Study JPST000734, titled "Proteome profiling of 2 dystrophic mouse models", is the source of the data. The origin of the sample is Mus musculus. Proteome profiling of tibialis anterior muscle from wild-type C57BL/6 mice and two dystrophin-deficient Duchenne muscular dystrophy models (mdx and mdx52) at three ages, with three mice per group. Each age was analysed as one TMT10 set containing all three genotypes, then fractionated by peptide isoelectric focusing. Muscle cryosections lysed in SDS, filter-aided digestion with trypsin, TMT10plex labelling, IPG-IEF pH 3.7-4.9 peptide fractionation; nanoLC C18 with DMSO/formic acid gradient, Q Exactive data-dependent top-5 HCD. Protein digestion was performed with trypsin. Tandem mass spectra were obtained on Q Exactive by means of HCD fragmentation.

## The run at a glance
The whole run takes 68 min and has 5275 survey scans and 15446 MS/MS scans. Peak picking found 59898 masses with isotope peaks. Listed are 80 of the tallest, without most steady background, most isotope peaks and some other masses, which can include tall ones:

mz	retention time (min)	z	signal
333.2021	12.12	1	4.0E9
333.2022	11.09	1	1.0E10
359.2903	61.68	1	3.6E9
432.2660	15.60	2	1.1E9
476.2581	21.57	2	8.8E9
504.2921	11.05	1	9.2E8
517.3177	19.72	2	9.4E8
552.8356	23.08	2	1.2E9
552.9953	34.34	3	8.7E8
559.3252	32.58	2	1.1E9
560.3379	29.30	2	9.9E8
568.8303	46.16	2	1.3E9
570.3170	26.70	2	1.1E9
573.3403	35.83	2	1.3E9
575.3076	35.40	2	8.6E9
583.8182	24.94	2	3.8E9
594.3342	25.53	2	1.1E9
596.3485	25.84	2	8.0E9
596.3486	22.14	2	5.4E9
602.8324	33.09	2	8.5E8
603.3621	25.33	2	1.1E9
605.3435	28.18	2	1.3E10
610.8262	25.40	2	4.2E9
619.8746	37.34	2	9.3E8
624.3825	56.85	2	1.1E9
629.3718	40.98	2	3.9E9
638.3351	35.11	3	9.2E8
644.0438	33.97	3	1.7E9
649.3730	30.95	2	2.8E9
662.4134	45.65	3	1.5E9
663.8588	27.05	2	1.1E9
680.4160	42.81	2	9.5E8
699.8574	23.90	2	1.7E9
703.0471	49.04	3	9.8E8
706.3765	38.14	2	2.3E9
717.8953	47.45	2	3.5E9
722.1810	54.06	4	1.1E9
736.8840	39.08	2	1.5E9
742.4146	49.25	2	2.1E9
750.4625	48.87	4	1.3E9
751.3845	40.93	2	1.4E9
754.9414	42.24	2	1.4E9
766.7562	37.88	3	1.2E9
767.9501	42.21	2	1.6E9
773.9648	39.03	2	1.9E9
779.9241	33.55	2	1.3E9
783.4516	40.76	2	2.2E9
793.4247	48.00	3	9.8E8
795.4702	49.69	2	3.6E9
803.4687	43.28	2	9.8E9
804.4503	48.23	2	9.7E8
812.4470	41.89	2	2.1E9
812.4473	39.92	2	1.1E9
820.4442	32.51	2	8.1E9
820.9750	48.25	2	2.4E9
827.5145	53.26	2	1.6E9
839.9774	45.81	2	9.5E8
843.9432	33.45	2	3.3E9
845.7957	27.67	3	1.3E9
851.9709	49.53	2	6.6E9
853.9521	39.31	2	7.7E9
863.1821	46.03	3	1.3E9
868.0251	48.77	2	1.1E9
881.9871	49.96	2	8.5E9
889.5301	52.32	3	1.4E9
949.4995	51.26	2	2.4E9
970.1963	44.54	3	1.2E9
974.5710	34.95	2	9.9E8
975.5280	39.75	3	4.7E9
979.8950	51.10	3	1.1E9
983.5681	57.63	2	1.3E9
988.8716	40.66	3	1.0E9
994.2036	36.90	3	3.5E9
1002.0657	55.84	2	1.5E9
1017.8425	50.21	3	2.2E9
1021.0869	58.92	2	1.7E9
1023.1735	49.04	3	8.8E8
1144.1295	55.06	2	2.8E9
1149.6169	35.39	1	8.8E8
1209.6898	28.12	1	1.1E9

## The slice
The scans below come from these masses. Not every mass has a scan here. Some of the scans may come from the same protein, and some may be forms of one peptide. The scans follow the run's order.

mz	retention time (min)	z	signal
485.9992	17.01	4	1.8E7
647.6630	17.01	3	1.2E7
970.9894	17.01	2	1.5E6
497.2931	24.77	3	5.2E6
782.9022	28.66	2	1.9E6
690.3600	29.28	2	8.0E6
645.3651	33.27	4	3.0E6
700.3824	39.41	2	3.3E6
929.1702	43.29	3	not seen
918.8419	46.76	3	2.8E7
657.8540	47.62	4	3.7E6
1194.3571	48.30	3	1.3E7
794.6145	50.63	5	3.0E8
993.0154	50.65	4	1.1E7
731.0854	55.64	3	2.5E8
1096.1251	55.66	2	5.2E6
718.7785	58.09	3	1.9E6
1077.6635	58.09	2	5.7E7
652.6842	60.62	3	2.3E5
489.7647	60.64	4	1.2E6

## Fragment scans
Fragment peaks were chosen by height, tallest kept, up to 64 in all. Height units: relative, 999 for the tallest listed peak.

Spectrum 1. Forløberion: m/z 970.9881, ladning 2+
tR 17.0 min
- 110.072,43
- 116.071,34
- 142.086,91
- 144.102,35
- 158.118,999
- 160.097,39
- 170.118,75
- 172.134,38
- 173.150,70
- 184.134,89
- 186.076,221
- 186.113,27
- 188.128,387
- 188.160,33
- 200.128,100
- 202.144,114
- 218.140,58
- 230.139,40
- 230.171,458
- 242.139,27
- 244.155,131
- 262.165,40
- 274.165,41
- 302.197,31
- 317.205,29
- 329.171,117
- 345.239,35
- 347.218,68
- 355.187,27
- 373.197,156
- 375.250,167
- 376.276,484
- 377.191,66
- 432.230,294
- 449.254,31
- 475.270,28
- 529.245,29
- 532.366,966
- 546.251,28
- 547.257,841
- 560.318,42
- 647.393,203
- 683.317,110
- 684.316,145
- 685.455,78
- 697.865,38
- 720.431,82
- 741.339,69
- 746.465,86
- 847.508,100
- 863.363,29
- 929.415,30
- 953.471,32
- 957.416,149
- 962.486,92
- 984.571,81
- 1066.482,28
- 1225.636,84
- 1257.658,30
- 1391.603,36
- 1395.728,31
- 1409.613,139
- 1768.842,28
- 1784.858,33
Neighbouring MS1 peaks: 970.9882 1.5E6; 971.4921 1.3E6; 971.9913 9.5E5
Peak identities:
mz,ion
376.28,y1
532.37,y3
647.39,y4
746.47,y5
847.51,y6
984.57,y7
1257.66,y10
697.87,y11++
317.21,b1
432.23,b2
547.26,b3
684.32,b4
741.34,b5
957.42,b7
1409.61,b11
529.25,b3-H2O
1391.60,b11-H2O
929.42,a7
962.49,precursor-NH3++
110.07,imm(H)
230.17,intact tag
ID: (tmt)-SDDHGSEHTVDGVK(tmt)
How sure: 99%
Other candidates: none in contention
Protein: Carbonic anhydrase 3 (Ca3, P16015)

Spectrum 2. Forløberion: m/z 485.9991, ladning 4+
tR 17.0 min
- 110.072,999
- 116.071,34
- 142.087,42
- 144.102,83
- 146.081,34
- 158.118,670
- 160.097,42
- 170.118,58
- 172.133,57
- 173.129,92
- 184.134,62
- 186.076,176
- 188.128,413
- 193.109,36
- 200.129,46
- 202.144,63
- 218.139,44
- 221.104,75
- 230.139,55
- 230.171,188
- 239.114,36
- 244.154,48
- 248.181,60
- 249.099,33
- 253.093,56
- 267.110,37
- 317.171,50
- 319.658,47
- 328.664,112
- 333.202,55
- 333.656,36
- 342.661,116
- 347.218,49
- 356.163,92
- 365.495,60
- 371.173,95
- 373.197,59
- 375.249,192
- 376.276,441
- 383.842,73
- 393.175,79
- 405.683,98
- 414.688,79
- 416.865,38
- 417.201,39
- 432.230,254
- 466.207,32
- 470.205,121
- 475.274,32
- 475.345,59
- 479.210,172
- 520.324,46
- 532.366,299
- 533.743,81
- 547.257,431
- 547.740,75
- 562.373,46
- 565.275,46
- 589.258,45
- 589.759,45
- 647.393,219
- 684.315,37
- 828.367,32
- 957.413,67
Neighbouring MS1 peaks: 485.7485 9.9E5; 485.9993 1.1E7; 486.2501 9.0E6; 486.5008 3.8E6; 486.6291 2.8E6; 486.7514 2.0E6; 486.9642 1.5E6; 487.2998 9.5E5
The same neutral mass as scan 1, at another charge and at about the same time. Shared peaks include that scan's b2, b3, b4, b7, y1, y3 and y4.
Peak identities:
mz,ion
376.28,y1
475.35,y2
532.37,y3
647.39,y4
432.23,b2
547.26,b3
684.32,b4
342.66,b4++
371.17,b5++
828.37,b6
414.69,b6++
957.41,b7
479.21,b7++
547.74,b8++
365.50,b8+++
333.66,b4-H2O++
405.68,b6-H2O++
470.21,b7-H2O++
589.26,b9-H2O++
221.10,HT-H2O internal
239.11,HT internal
249.10,EH-H2O internal
253.09,DH internal
267.11,EH internal
110.07,imm(H)
230.17,intact tag
589.76,b9-H2O++ isotope
ID: (tmt)-SDDHGSEHTVDGVK(tmt)
How sure: 99%
Other candidates: none in contention
Protein: Carbonic anhydrase 3 (Ca3, P16015)

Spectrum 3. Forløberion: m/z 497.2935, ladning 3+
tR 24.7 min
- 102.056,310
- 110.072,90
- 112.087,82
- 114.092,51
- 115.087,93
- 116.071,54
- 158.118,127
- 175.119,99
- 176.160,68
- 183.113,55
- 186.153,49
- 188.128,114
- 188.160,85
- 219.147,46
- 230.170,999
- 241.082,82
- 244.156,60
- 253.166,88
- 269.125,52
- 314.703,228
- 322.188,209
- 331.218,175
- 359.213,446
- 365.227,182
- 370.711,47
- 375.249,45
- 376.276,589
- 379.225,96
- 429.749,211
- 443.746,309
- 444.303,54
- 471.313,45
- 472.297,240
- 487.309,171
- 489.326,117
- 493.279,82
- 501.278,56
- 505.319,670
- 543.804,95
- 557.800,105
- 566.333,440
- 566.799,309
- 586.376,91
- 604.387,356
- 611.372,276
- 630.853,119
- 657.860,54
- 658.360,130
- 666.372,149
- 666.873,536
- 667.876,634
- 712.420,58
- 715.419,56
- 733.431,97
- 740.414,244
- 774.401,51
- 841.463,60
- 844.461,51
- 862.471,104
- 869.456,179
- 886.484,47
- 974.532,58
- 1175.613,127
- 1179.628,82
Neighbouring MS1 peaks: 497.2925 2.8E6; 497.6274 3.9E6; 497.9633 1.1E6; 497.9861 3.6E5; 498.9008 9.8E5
Peak identities:
mz,ion
376.28,y1
505.32,y2
253.17,y2++
604.39,y3
733.43,y4
862.47,y5
566.33,y7++
359.21,b1
472.30,b2
314.70,b3++
379.23,b4++
886.48,b5
443.75,b5++
493.28,b6++
557.80,b7++
487.31,y2-H2O
244.16,y2-H2O++
586.38,y3-H2O
715.42,y4-H2O
844.46,y5-H2O
501.28,y6-NH3++
611.37,b3-NH3
740.41,b4-NH3
370.71,b4-NH3++
869.46,b5-NH3
331.22,a1
444.30,a2
102.06,imm(E)
112.09,imm(R-NH3)
230.17,intact tag
ID: (tmt)-ELREEVEK(tmt)
How sure: 99%
Other candidates: none in contention
Protein: Kinesin-like protein KIF13A (Kif13a, Q9EQW7)

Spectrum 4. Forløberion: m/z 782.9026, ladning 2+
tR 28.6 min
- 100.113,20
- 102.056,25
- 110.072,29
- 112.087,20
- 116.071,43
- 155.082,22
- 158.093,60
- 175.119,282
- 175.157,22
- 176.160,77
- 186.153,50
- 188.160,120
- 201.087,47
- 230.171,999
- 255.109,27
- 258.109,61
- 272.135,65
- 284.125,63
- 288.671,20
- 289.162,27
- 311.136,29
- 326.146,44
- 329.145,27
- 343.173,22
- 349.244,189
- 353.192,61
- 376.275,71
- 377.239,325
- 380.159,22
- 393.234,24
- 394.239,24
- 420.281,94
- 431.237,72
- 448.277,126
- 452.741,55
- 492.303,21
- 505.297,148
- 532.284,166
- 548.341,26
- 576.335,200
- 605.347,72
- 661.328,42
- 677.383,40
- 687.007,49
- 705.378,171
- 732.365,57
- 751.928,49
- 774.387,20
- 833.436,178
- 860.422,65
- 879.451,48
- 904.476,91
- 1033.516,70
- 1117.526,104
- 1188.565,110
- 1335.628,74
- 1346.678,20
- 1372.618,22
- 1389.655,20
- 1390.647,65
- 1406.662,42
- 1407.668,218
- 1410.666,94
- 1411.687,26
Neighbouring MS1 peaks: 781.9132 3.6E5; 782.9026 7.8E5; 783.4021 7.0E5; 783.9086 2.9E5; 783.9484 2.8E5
Peak identities:
mz,ion
175.12,y1
289.16,y2
431.24,y4
532.28,y5
661.33,y6
732.37,y7
860.42,y8
1117.53,y11
1188.57,y12
377.24,b1
448.28,b2
505.30,b3
576.34,b4
705.38,b5
833.44,b6
904.48,b7
1033.52,b8
158.09,y1-NH3
272.14,y2-NH3
343.17,y3-NH3
349.24,a1
420.28,a2
548.34,a4
677.38,a5
774.39,precursor-NH3++
201.09,AE internal
258.11,EQ internal
311.14,AEQ-H2O internal
329.15,AEQ internal
102.06,imm(E)
112.09,imm(R-NH3)
230.17,intact tag
ID: (tmt)-FAGAEQAETAANR
How sure: 99%
Other candidates: none in contention
Protein: Alpha-actinin-3 (Actn3, O88990) (or a close relative)

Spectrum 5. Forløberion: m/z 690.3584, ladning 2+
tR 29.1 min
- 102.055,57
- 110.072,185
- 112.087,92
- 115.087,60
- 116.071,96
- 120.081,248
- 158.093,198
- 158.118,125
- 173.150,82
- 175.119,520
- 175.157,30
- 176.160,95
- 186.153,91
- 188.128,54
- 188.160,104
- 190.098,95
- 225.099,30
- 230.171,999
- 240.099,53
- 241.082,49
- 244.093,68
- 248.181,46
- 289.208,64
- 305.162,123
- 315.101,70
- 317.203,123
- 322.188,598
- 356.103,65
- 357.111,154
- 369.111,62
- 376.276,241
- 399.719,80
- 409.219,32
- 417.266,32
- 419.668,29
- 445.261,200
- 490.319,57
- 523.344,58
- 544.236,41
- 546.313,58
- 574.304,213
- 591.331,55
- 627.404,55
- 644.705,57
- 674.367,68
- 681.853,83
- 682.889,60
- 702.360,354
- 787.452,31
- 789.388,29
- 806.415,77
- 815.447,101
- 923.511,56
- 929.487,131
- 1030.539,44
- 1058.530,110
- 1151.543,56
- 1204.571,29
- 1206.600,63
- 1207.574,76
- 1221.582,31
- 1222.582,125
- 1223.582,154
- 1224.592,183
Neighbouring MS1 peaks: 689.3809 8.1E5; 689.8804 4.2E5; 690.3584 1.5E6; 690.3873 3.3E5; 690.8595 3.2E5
Peak identities:
mz,ion
175.12,y1
322.19,y2
806.42,y6
317.20,b1
445.26,b2
574.30,b3
702.36,b4
815.45,b5
929.49,b6
1058.53,b7
158.09,y1-NH3
305.16,y2-NH3
789.39,y6-NH3
289.21,a1
417.27,a2
546.31,a3
674.37,a4
787.45,a5
1030.54,a7
681.85,precursor-NH3++
244.09,NE internal
102.06,imm(E)
112.09,imm(R-NH3)
120.08,imm(F)
230.17,intact tag
ID: (tmt)-SQEQLNEFR
How sure: 99%
Other candidates: none in contention
Protein: Alpha-actinin-3 (Actn3, O88990)

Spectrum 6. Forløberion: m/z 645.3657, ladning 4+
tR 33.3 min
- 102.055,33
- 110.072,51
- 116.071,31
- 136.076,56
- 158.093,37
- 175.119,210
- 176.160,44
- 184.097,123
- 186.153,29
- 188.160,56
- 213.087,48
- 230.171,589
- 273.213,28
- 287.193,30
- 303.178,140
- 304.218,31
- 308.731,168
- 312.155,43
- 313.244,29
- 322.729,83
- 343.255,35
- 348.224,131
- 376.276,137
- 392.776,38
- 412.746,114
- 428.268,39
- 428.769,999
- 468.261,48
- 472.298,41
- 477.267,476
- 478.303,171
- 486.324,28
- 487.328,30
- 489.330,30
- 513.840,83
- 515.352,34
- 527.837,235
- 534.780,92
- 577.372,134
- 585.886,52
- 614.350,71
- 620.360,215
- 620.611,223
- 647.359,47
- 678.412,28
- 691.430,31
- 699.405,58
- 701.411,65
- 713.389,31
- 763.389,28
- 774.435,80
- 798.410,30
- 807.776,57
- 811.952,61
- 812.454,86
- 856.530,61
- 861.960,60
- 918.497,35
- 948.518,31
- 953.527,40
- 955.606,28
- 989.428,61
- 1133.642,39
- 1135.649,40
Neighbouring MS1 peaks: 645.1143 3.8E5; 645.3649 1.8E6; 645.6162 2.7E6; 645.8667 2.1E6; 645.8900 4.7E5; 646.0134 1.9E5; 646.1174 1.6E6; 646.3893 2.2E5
Peak identities:
mz,ion
175.12,y1
348.22,y3++
412.75,y4++
953.53,y5
477.27,y5++
534.78,y6++
861.96,y11++
287.19,b1
322.73,b2++
856.53,b4
428.77,b4++
955.61,b5
478.30,b5++
527.84,b6++
577.37,b7++
691.43,b8++
158.09,y1-NH3
515.35,y2-NH3
678.41,y3-NH3
468.26,y5-H2O++
213.09,PD internal
312.16,PDV internal
102.06,imm(E)
136.08,imm(Y)
230.17,intact tag
ID: (tmt)-GK(tmt)PDVVVK(succ)EDEEYK(tmt)R
How sure: 90%
Other candidates: none in contention
Protein: Acetyl-CoA acetyltransferase, mitochondrial (Acat1, Q8QZT1)

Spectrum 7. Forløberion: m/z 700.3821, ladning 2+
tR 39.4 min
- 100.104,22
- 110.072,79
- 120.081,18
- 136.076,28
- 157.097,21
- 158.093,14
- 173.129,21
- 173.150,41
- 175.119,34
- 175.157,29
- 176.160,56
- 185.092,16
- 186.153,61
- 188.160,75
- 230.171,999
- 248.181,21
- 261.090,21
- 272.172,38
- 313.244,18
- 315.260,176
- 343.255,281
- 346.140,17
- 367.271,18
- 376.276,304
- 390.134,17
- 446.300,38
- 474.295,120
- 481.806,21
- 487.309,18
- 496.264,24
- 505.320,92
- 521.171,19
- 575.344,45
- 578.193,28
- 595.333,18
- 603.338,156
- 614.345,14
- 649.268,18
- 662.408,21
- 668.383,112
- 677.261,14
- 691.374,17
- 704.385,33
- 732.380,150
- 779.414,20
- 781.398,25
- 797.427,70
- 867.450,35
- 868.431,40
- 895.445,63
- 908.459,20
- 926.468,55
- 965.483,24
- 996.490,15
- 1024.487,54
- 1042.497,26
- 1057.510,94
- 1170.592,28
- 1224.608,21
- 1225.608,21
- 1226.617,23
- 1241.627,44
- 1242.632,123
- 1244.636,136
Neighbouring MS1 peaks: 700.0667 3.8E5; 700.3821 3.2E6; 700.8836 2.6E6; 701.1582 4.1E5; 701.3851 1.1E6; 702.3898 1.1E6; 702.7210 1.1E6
Peak identities:
mz,ion
376.28,y1
505.32,y2
668.38,y3
797.43,y4
926.47,y5
1057.51,y6
343.26,b1
474.30,b2
603.34,b3
732.38,b4
895.45,b5
1024.49,b6
487.31,y2-H2O
779.41,y4-H2O
908.46,y5-H2O
315.26,a1
446.30,a2
575.34,a3
704.39,a4
867.45,a5
996.49,a6
691.37,precursor-H2O++
261.09,ME internal
390.13,MEE internal
136.08,imm(Y)
230.17,intact tag
ID: (tmt)-LMEEYEK(tmt)
How sure: 99%
Other candidates: none in contention
Protein: Alpha-actinin-3 (Actn3, O88990)

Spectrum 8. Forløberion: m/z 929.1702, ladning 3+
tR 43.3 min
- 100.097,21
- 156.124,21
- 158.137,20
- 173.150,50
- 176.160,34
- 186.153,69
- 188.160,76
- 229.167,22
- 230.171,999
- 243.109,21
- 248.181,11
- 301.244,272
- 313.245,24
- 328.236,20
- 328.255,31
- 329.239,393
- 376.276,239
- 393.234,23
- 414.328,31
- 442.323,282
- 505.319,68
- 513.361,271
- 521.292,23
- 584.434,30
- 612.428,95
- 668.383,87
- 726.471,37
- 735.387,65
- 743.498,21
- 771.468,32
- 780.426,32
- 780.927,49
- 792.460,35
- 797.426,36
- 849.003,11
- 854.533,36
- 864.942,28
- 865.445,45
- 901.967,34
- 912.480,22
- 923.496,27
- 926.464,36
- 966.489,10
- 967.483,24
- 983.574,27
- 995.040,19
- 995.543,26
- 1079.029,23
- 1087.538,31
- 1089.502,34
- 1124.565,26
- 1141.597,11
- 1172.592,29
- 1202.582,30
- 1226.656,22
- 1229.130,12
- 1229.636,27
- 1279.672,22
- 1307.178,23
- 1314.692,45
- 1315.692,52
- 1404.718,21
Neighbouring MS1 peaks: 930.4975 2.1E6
Relative to scan 7, the neutral mass is about 1385.74 Da heavier. The peaks in common include that scan's y1, y2, y3, y4 and y5.
Peak identities:
mz,ion
376.28,y1
505.32,y2
668.38,y3
797.43,y4
926.46,y5
1089.50,y6
1202.58,y7
780.43,y8++
901.97,y10++
966.49,y11++
1087.54,y13++
1172.59,y15++
1229.13,y16++
329.24,b1
442.32,b2
513.36,b3
612.43,b4
726.47,b5
854.53,b6
983.57,b7
1226.66,b9
792.46,b10++
849.00,b11++
995.04,b13++
1079.03,y13-NH3++
301.24,a1
414.33,a2
584.43,a4
923.50,precursor-NH3+++
243.11,NQ internal
230.17,intact tag
780.93,y8++ isotope
995.54,b13++ isotope
1229.64,y16++ isotope
ID: (tmt)-VLAVNQENEK(tmt)LM(diox)EEYEK(tmt)
How sure: 90%
Other candidates: none in contention
Protein: Alpha-actinin-3 (Actn3, O88990)

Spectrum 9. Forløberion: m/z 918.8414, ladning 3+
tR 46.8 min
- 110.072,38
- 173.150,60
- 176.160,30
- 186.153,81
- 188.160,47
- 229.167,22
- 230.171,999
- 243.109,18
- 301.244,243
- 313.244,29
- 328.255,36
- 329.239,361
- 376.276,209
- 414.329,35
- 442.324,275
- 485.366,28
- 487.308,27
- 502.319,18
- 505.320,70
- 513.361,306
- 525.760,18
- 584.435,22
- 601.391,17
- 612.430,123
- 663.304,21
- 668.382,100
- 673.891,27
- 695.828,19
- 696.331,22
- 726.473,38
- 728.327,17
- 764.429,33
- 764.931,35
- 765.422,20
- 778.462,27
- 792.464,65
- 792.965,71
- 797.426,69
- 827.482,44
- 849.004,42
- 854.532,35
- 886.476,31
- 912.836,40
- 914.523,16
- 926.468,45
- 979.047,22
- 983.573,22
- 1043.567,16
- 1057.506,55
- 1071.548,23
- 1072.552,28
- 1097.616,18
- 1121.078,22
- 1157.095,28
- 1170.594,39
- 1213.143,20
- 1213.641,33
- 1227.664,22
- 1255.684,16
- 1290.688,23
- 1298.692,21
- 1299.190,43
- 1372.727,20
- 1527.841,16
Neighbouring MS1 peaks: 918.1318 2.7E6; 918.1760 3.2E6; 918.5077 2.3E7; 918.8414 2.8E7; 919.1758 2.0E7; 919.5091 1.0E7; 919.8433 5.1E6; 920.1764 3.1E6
Peak identities:
mz,ion
376.28,y1
505.32,y2
668.38,y3
797.43,y4
926.47,y5
1057.51,y6
1170.59,y7
1527.84,y8
764.43,y8++
1071.55,y13++
1121.08,y14++
1213.14,y16++
329.24,b1
442.32,b2
513.36,b3
612.43,b4
726.47,b5
854.53,b6
983.57,b7
1097.62,b8
792.46,b10++
849.00,b11++
914.52,b12++
979.05,b13++
1043.57,b14++
487.31,y2-H2O
301.24,a1
414.33,a2
485.37,a3
584.44,a4
912.84,precursor-NH3+++
243.11,NQ internal
230.17,intact tag
764.93,y8++ isotope
792.97,b10++ isotope
1213.64,y16++ isotope
ID: (tmt)-VLAVNQENEK(tmt)LMEEYEK(tmt) selected as M+1
How sure: 99%
Other candidates: none in contention
Protein: Alpha-actinin-3 (Actn3, O88990)

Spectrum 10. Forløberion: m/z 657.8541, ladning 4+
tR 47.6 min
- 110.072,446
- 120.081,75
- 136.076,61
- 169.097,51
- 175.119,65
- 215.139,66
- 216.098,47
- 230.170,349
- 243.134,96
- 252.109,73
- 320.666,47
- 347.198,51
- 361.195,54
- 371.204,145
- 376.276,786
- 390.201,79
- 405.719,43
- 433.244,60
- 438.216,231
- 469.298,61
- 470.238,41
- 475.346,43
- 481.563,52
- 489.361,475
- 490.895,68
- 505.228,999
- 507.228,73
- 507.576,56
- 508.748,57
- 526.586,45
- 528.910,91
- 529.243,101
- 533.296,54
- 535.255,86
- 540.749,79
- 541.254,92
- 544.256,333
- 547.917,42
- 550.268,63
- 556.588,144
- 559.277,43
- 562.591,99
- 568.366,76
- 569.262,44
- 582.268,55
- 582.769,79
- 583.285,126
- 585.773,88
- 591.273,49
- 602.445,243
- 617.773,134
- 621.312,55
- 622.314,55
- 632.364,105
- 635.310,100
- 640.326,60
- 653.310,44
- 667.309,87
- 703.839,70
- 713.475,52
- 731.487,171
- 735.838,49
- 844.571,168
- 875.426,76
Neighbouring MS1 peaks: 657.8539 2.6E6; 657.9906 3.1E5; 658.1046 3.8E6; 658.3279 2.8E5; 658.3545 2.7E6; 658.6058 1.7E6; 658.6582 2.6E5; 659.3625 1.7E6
Peak identities:
mz,ion
376.28,y1
489.36,y2
602.45,y3
731.49,y4
844.57,y5
390.20,b1
505.23,b2
875.43,b5
438.22,b5++
544.26,b7++
617.77,b8++
667.31,b9++
735.84,b10++
490.90,b10+++
528.91,b11+++
562.59,b12+++
713.48,y4-H2O
535.26,b7-H2O++
215.14,LE-CO internal
216.10,NT internal
243.13,LE internal
252.11,HN internal
371.20,DVR internal
110.07,imm(H)
230.17,intact tag
529.24,b11+++ isotope
ID: (tmt)-C(cam)DVRDPDM(ox)VHNTVLELIK(tmt)
How sure: 99%
Other candidates: none in contention
Protein: 2,4-dienoyl-CoA reductase [(3E)-enoyl-CoA-producing], mitochondrial (Decr1, Q9CQ62)

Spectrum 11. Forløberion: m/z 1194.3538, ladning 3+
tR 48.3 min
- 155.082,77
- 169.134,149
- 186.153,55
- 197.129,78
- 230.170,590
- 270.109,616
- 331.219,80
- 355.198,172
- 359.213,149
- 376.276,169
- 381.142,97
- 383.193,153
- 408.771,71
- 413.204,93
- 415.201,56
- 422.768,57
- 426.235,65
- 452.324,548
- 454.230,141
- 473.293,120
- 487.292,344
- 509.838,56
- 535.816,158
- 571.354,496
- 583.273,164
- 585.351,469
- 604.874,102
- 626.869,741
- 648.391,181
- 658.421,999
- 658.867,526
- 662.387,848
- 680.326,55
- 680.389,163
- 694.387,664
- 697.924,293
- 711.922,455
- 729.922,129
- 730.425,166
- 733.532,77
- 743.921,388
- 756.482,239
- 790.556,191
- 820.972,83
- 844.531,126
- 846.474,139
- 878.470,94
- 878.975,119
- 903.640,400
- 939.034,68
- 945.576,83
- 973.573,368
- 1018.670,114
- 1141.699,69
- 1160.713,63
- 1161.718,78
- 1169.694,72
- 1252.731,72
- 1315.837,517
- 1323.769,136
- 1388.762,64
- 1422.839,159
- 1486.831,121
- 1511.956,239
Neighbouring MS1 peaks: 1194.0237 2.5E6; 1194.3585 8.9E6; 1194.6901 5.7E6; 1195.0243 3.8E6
Peak identities:
mz,ion
376.28,y1
733.53,y2
790.56,y3
903.64,y4
452.32,y4++
1018.67,y5
509.84,y5++
1315.84,y8
658.42,y8++
1511.96,y10
756.48,y10++
359.21,b1
844.53,b3
422.77,b3++
973.57,b4
487.29,b4++
535.82,b5++
1169.69,b6
585.35,b6++
658.87,b7++
694.39,b8++
1486.83,b9
743.92,b9++
878.47,b12++
1252.73,b7-CH4SO
1323.77,b8-CH4SO
1422.84,b9-CH4SO
331.22,a1
945.58,a4
1141.70,a6
155.08,PG internal
169.13,PV-CO internal
197.13,PV internal
270.11,PGD internal
383.19,PGDL internal
413.20,PSLD internal
415.20,PVM(ox)A internal
454.23,PGDLA internal
583.27,PGDLAE internal
230.17,intact tag
878.98,b12++ isotope
ID: (tmt)-EQK(tmt)EPVM(ox)AVPGDLAEPVPSLDLGK(tmt)K(tmt) selected as M+1
How sure: 99%
Other candidates: none in contention
Protein: Myozenin-3 (Myoz3, Q8R4E4)

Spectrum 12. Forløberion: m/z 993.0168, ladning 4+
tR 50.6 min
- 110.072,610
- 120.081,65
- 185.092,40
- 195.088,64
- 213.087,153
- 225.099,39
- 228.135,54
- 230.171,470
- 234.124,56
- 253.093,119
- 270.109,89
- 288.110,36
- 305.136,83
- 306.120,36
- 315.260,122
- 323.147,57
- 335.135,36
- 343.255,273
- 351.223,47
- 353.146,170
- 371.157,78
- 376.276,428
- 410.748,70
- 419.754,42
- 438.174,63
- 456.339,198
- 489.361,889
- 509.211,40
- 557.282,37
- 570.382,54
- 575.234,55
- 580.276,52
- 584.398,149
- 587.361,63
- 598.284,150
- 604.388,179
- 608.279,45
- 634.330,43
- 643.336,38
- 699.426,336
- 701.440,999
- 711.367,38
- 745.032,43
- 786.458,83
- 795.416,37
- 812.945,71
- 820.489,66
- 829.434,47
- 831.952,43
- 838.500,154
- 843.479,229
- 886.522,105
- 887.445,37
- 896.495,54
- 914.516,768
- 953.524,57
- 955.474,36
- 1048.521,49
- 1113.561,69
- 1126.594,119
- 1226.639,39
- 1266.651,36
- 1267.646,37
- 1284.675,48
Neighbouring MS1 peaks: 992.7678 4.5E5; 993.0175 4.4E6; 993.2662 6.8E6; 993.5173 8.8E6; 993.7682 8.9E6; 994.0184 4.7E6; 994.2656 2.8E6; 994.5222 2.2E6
Peak identities:
mz,ion
376.28,y1
489.36,y2
604.39,y3
701.44,y4
351.22,y4++
838.50,y5
419.75,y5++
953.52,y6
1113.56,y7
557.28,y7++
1226.64,y8
829.43,y12++
955.47,y14++
343.26,b1
456.34,b2
584.40,b3
699.43,b4
786.46,b5
843.48,b6
914.52,b7
1126.59,b9
1284.68,b11
587.36,y3-NH3
820.49,y5-H2O
410.75,y5-H2O++
1266.65,b11-H2O
1267.65,b11-NH3
315.26,a1
886.52,a7
185.09,PD-CO internal
195.09,HG internal
213.09,PD internal
225.10,HD-CO internal
228.14,LN internal
253.09,HD internal
270.11,PDG internal
323.15,HGQ internal
371.16,PDGT internal
438.17,GQHD internal
598.28,PDGTLN internal
110.07,imm(H)
120.08,imm(F)
230.17,intact tag
ID: (tmt)-LLQDSGAPDGTLNIIHGQHDAVNFIC(cam)DHPDIK(tmt)
How sure: 99%
Other candidates: none in contention
Protein: Methylmalonate-semialdehyde/malonate-semialdehyde dehydrogenase [acylating], mitochondrial (Aldh6a1, Q9EQ20)

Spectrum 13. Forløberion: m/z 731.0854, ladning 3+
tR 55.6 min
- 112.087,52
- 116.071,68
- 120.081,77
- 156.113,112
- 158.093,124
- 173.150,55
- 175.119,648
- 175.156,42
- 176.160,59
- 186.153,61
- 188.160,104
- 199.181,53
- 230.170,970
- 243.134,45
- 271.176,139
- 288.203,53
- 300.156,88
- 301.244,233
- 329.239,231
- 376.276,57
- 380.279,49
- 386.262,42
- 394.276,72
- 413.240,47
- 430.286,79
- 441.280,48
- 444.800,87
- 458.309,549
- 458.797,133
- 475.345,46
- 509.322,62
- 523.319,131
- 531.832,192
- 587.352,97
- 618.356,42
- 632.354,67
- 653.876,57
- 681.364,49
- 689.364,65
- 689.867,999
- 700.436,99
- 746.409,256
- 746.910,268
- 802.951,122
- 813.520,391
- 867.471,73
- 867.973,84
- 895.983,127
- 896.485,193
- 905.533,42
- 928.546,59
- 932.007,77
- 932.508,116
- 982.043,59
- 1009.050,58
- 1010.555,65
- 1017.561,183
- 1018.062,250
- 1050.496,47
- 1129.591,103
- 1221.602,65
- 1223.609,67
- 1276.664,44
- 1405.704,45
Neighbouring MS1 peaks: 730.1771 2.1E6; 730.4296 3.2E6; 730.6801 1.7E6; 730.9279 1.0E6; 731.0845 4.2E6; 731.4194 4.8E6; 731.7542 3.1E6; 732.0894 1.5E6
Peak identities:
mz,ion
175.12,y1
288.20,y2
458.31,y4
587.35,y5
700.44,y6
813.52,y7
928.55,y8
932.01,y13++
329.24,b1
430.29,b2
394.28,b3++
458.80,b4++
523.32,b5++
632.35,b6++
689.87,b7++
746.41,b8++
802.95,b9++
867.47,b10++
895.98,b11++
158.09,y1-NH3
271.18,y2-NH3
441.28,y4-NH3
1129.59,y9-NH3
301.24,a1
243.13,IE internal
300.16,IEG internal
413.24,IIEG internal
112.09,imm(R-NH3)
230.17,intact tag
746.91,b8++ isotope
867.97,b10++ isotope
896.49,b11++ isotope
932.51,y13++ isotope
ID: (tmt)-VTK(tmt)EEW(diox)DIIEGLIR
How sure: 90%
Other candidates: none in contention
Protein: 2,4-dienoyl-CoA reductase [(3E)-enoyl-CoA-producing], mitochondrial (Decr1, Q9CQ62)

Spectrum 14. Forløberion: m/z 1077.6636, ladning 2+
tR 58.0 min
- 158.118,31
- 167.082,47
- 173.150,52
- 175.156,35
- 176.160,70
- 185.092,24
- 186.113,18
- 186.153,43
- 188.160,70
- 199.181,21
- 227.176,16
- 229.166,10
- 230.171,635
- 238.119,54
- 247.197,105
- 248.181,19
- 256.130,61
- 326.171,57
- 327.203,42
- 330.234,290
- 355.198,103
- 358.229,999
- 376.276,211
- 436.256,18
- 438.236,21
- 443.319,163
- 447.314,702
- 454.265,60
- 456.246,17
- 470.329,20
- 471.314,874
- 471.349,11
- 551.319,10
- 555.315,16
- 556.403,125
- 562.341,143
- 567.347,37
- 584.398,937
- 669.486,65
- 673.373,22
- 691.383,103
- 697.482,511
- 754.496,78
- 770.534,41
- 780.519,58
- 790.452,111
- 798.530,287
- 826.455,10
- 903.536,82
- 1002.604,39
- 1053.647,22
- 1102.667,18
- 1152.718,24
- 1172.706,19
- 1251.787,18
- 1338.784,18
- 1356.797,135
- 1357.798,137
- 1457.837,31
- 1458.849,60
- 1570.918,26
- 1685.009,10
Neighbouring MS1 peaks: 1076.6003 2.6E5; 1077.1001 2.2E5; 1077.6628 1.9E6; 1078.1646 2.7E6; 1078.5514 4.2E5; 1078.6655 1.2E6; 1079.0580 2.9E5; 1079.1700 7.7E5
Peak identities:
mz,ion
376.28,y1
447.31,y2
562.34,y3
691.38,y4
790.45,y5
903.54,y6
1002.60,y7
1172.71,y9
1356.80,y11
1457.84,y12
1570.92,y13
358.23,b1
471.31,b2
584.40,b3
697.48,b4
798.53,b5
1053.65,b8
1152.72,b9
1251.79,b10
673.37,y4-H2O
1338.78,y11-H2O
780.52,b5-H2O
330.23,a1
443.32,a2
556.40,a3
669.49,a4
770.53,a5
167.08,PS-H2O internal
185.09,PS internal
199.18,LL-CO internal
227.18,LL internal
238.12,PSA-H2O internal
256.13,PSA internal
355.20,PSAV internal
454.27,PSAVV internal
567.35,PSAVVI internal
230.17,intact tag
1357.80,y11 isotope
ID: (tmt)-QLLLTPSAVVIVEDAK(tmt)
How sure: 99%
Other candidates: none in contention
Protein: Unconventional myosin-Ic (Myo1c, Q9WTI7)

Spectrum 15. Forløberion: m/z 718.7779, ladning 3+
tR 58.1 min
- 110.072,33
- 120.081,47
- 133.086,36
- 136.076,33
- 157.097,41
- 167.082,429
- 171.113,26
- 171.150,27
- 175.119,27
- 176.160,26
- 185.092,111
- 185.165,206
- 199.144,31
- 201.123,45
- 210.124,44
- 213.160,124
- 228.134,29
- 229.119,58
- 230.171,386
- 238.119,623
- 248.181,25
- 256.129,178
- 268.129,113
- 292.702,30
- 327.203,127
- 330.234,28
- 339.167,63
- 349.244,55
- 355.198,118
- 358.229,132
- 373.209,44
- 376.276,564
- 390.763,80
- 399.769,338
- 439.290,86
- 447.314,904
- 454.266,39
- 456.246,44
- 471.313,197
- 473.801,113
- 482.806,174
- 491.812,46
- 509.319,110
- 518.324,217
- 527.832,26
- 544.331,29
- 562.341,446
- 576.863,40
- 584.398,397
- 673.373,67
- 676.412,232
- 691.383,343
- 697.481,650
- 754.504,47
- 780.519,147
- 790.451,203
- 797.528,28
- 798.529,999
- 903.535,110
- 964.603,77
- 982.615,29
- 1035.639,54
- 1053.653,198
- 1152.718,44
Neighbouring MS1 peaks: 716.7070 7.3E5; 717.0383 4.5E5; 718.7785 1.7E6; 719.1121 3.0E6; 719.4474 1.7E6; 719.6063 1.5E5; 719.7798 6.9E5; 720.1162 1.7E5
Same neutral mass as scan 14, at another charge and at about the same time. Shared peaks include that scan's b8, b9, y1, y2, y3, y4, y5 and y6.
Peak identities:
mz,ion
376.28,y1
447.31,y2
562.34,y3
691.38,y4
790.45,y5
903.54,y6
358.23,b1
471.31,b2
584.40,b3
697.48,b4
798.53,b5
982.62,b7
1053.65,b8
1152.72,b9
544.33,y3-H2O
673.37,y4-H2O
780.52,b5-H2O
964.60,b7-H2O
1035.64,b8-H2O
330.23,a1
157.10,PS-CO internal
167.08,PS-H2O internal
171.11,AV internal
171.15,VV-CO internal
185.09,PS internal
185.17,VI-CO internal
199.14,VV internal
201.12,VE-CO internal
213.16,VI internal
229.12,VE internal
238.12,PSA-H2O internal
256.13,PSA internal
355.20,PSAV internal
454.27,PSAVV internal
230.17,intact tag
ID: (tmt)-QLLLTPSAVVIVEDAK(tmt)
How sure: 99%
Other candidates: none in contention
Protein: Unconventional myosin-Ic (Myo1c, Q9WTI7)

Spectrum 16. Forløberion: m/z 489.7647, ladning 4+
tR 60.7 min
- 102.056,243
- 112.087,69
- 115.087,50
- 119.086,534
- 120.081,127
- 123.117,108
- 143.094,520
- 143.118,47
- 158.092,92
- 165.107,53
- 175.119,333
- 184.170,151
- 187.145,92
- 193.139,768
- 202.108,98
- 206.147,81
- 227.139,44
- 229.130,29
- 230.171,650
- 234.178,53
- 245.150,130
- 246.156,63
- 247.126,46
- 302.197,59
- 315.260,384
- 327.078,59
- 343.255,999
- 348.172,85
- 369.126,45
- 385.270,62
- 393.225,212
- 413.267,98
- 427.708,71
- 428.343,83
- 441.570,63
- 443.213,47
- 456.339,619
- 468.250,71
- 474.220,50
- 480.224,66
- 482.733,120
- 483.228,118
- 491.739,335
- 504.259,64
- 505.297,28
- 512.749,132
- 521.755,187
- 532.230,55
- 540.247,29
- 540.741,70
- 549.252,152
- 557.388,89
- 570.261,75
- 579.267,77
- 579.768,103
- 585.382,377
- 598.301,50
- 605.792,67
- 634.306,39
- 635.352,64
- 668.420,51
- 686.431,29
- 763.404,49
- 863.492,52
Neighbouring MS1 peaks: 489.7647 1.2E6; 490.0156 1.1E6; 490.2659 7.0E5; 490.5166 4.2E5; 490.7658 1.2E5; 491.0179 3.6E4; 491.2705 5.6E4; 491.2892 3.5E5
Peak identities:
mz,ion
175.12,y1
246.16,y2
393.23,y3
635.35,y5
763.40,y6
579.27,y9++
343.26,b1
456.34,b2
585.38,b3
686.43,b4
158.09,y1-NH3
229.13,y2-NH3
504.26,y4-H2O
570.26,y9-H2O++
668.42,b4-H2O
315.26,a1
428.34,a2
557.39,a3
102.06,imm(E)
112.09,imm(R-NH3)
120.08,imm(F)
230.17,intact tag
579.77,y9++ isotope
ID: (tmt)-LLETIDQLQLEFAR with a calcium ion in place of two protons (+37.947 Da); the site is not settled
How sure: 90%
Other candidates: none in contention
Protein: Alpha-actinin-3 (Actn3, O88990)

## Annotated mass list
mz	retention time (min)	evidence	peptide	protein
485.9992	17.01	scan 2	(tmt)-SDDHGSEHTVDGVK(tmt)	Ca3
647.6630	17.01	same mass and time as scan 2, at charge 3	(tmt)-SDDHGSEHTVDGVK(tmt)	Ca3
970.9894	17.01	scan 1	(tmt)-SDDHGSEHTVDGVK(tmt)	Ca3
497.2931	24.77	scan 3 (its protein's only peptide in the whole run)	(tmt)-ELREEVEK(tmt)	Kif13a (rests on one peptide)
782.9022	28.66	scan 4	(tmt)-FAGAEQAETAANR	Actn3 (or a close relative)
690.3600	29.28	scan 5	(tmt)-SQEQLNEFR	Actn3
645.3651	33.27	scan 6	(tmt)-GK(tmt)PDVVVK(succ)EDEEYK(tmt)R	Acat1
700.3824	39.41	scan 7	(tmt)-LMEEYEK(tmt)	Actn3
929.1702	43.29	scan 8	(tmt)-VLAVNQENEK(tmt)LM(diox)EEYEK(tmt)	Actn3
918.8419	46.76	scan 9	(tmt)-VLAVNQENEK(tmt)LMEEYEK(tmt) selected as M+1	Actn3
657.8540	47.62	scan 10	(tmt)-C(cam)DVRDPDM(ox)VHNTVLELIK(tmt)	Decr1
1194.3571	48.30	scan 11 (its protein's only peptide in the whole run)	(tmt)-EQK(tmt)EPVM(ox)AVPGDLAEPVPSLDLGK(tmt)K(tmt) selected as M+1	Myoz3 (rests on one peptide)
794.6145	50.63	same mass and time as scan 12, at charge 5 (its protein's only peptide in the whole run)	(tmt)-LLQDSGAPDGTLNIIHGQHDAVNFIC(cam)DHPDIK(tmt)	Aldh6a1 (rests on one peptide)
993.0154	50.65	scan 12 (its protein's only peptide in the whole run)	(tmt)-LLQDSGAPDGTLNIIHGQHDAVNFIC(cam)DHPDIK(tmt)	Aldh6a1 (rests on one peptide)
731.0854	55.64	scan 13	(tmt)-VTK(tmt)EEW(diox)DIIEGLIR	Decr1
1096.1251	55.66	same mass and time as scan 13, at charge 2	(tmt)-VTK(tmt)EEW(diox)DIIEGLIR	Decr1
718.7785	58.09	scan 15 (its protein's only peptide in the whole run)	(tmt)-QLLLTPSAVVIVEDAK(tmt)	Myo1c (rests on one peptide)
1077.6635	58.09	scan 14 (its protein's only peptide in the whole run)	(tmt)-QLLLTPSAVVIVEDAK(tmt)	Myo1c (rests on one peptide)
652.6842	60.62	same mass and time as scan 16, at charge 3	(tmt)-LLETIDQLQLEFAR with a calcium ion in place of two protons (+37.947 Da) (unlocalised)	Actn3
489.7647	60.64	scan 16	(tmt)-LLETIDQLQLEFAR, carrying a calcium ion in place of two protons (+37.947 Da) at an undetermined site	Actn3

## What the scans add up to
- Scans 4, 5, 7, 8, 9 and 16: 5 peptides of Alpha-actinin-3 (Actn3, O88990). These scans cover residues 262-274, 278-294, 516-529 and 757-765 of its 900 residues. 1 of the peptides could also come from a close relative.
- Scans 10 and 13: 2 peptides of 2,4-dienoyl-CoA reductase [(3E)-enoyl-CoA-producing], mitochondrial (Decr1, Q9CQ62). These scans cover residues 116-133 and 317-330 of its 335 residues.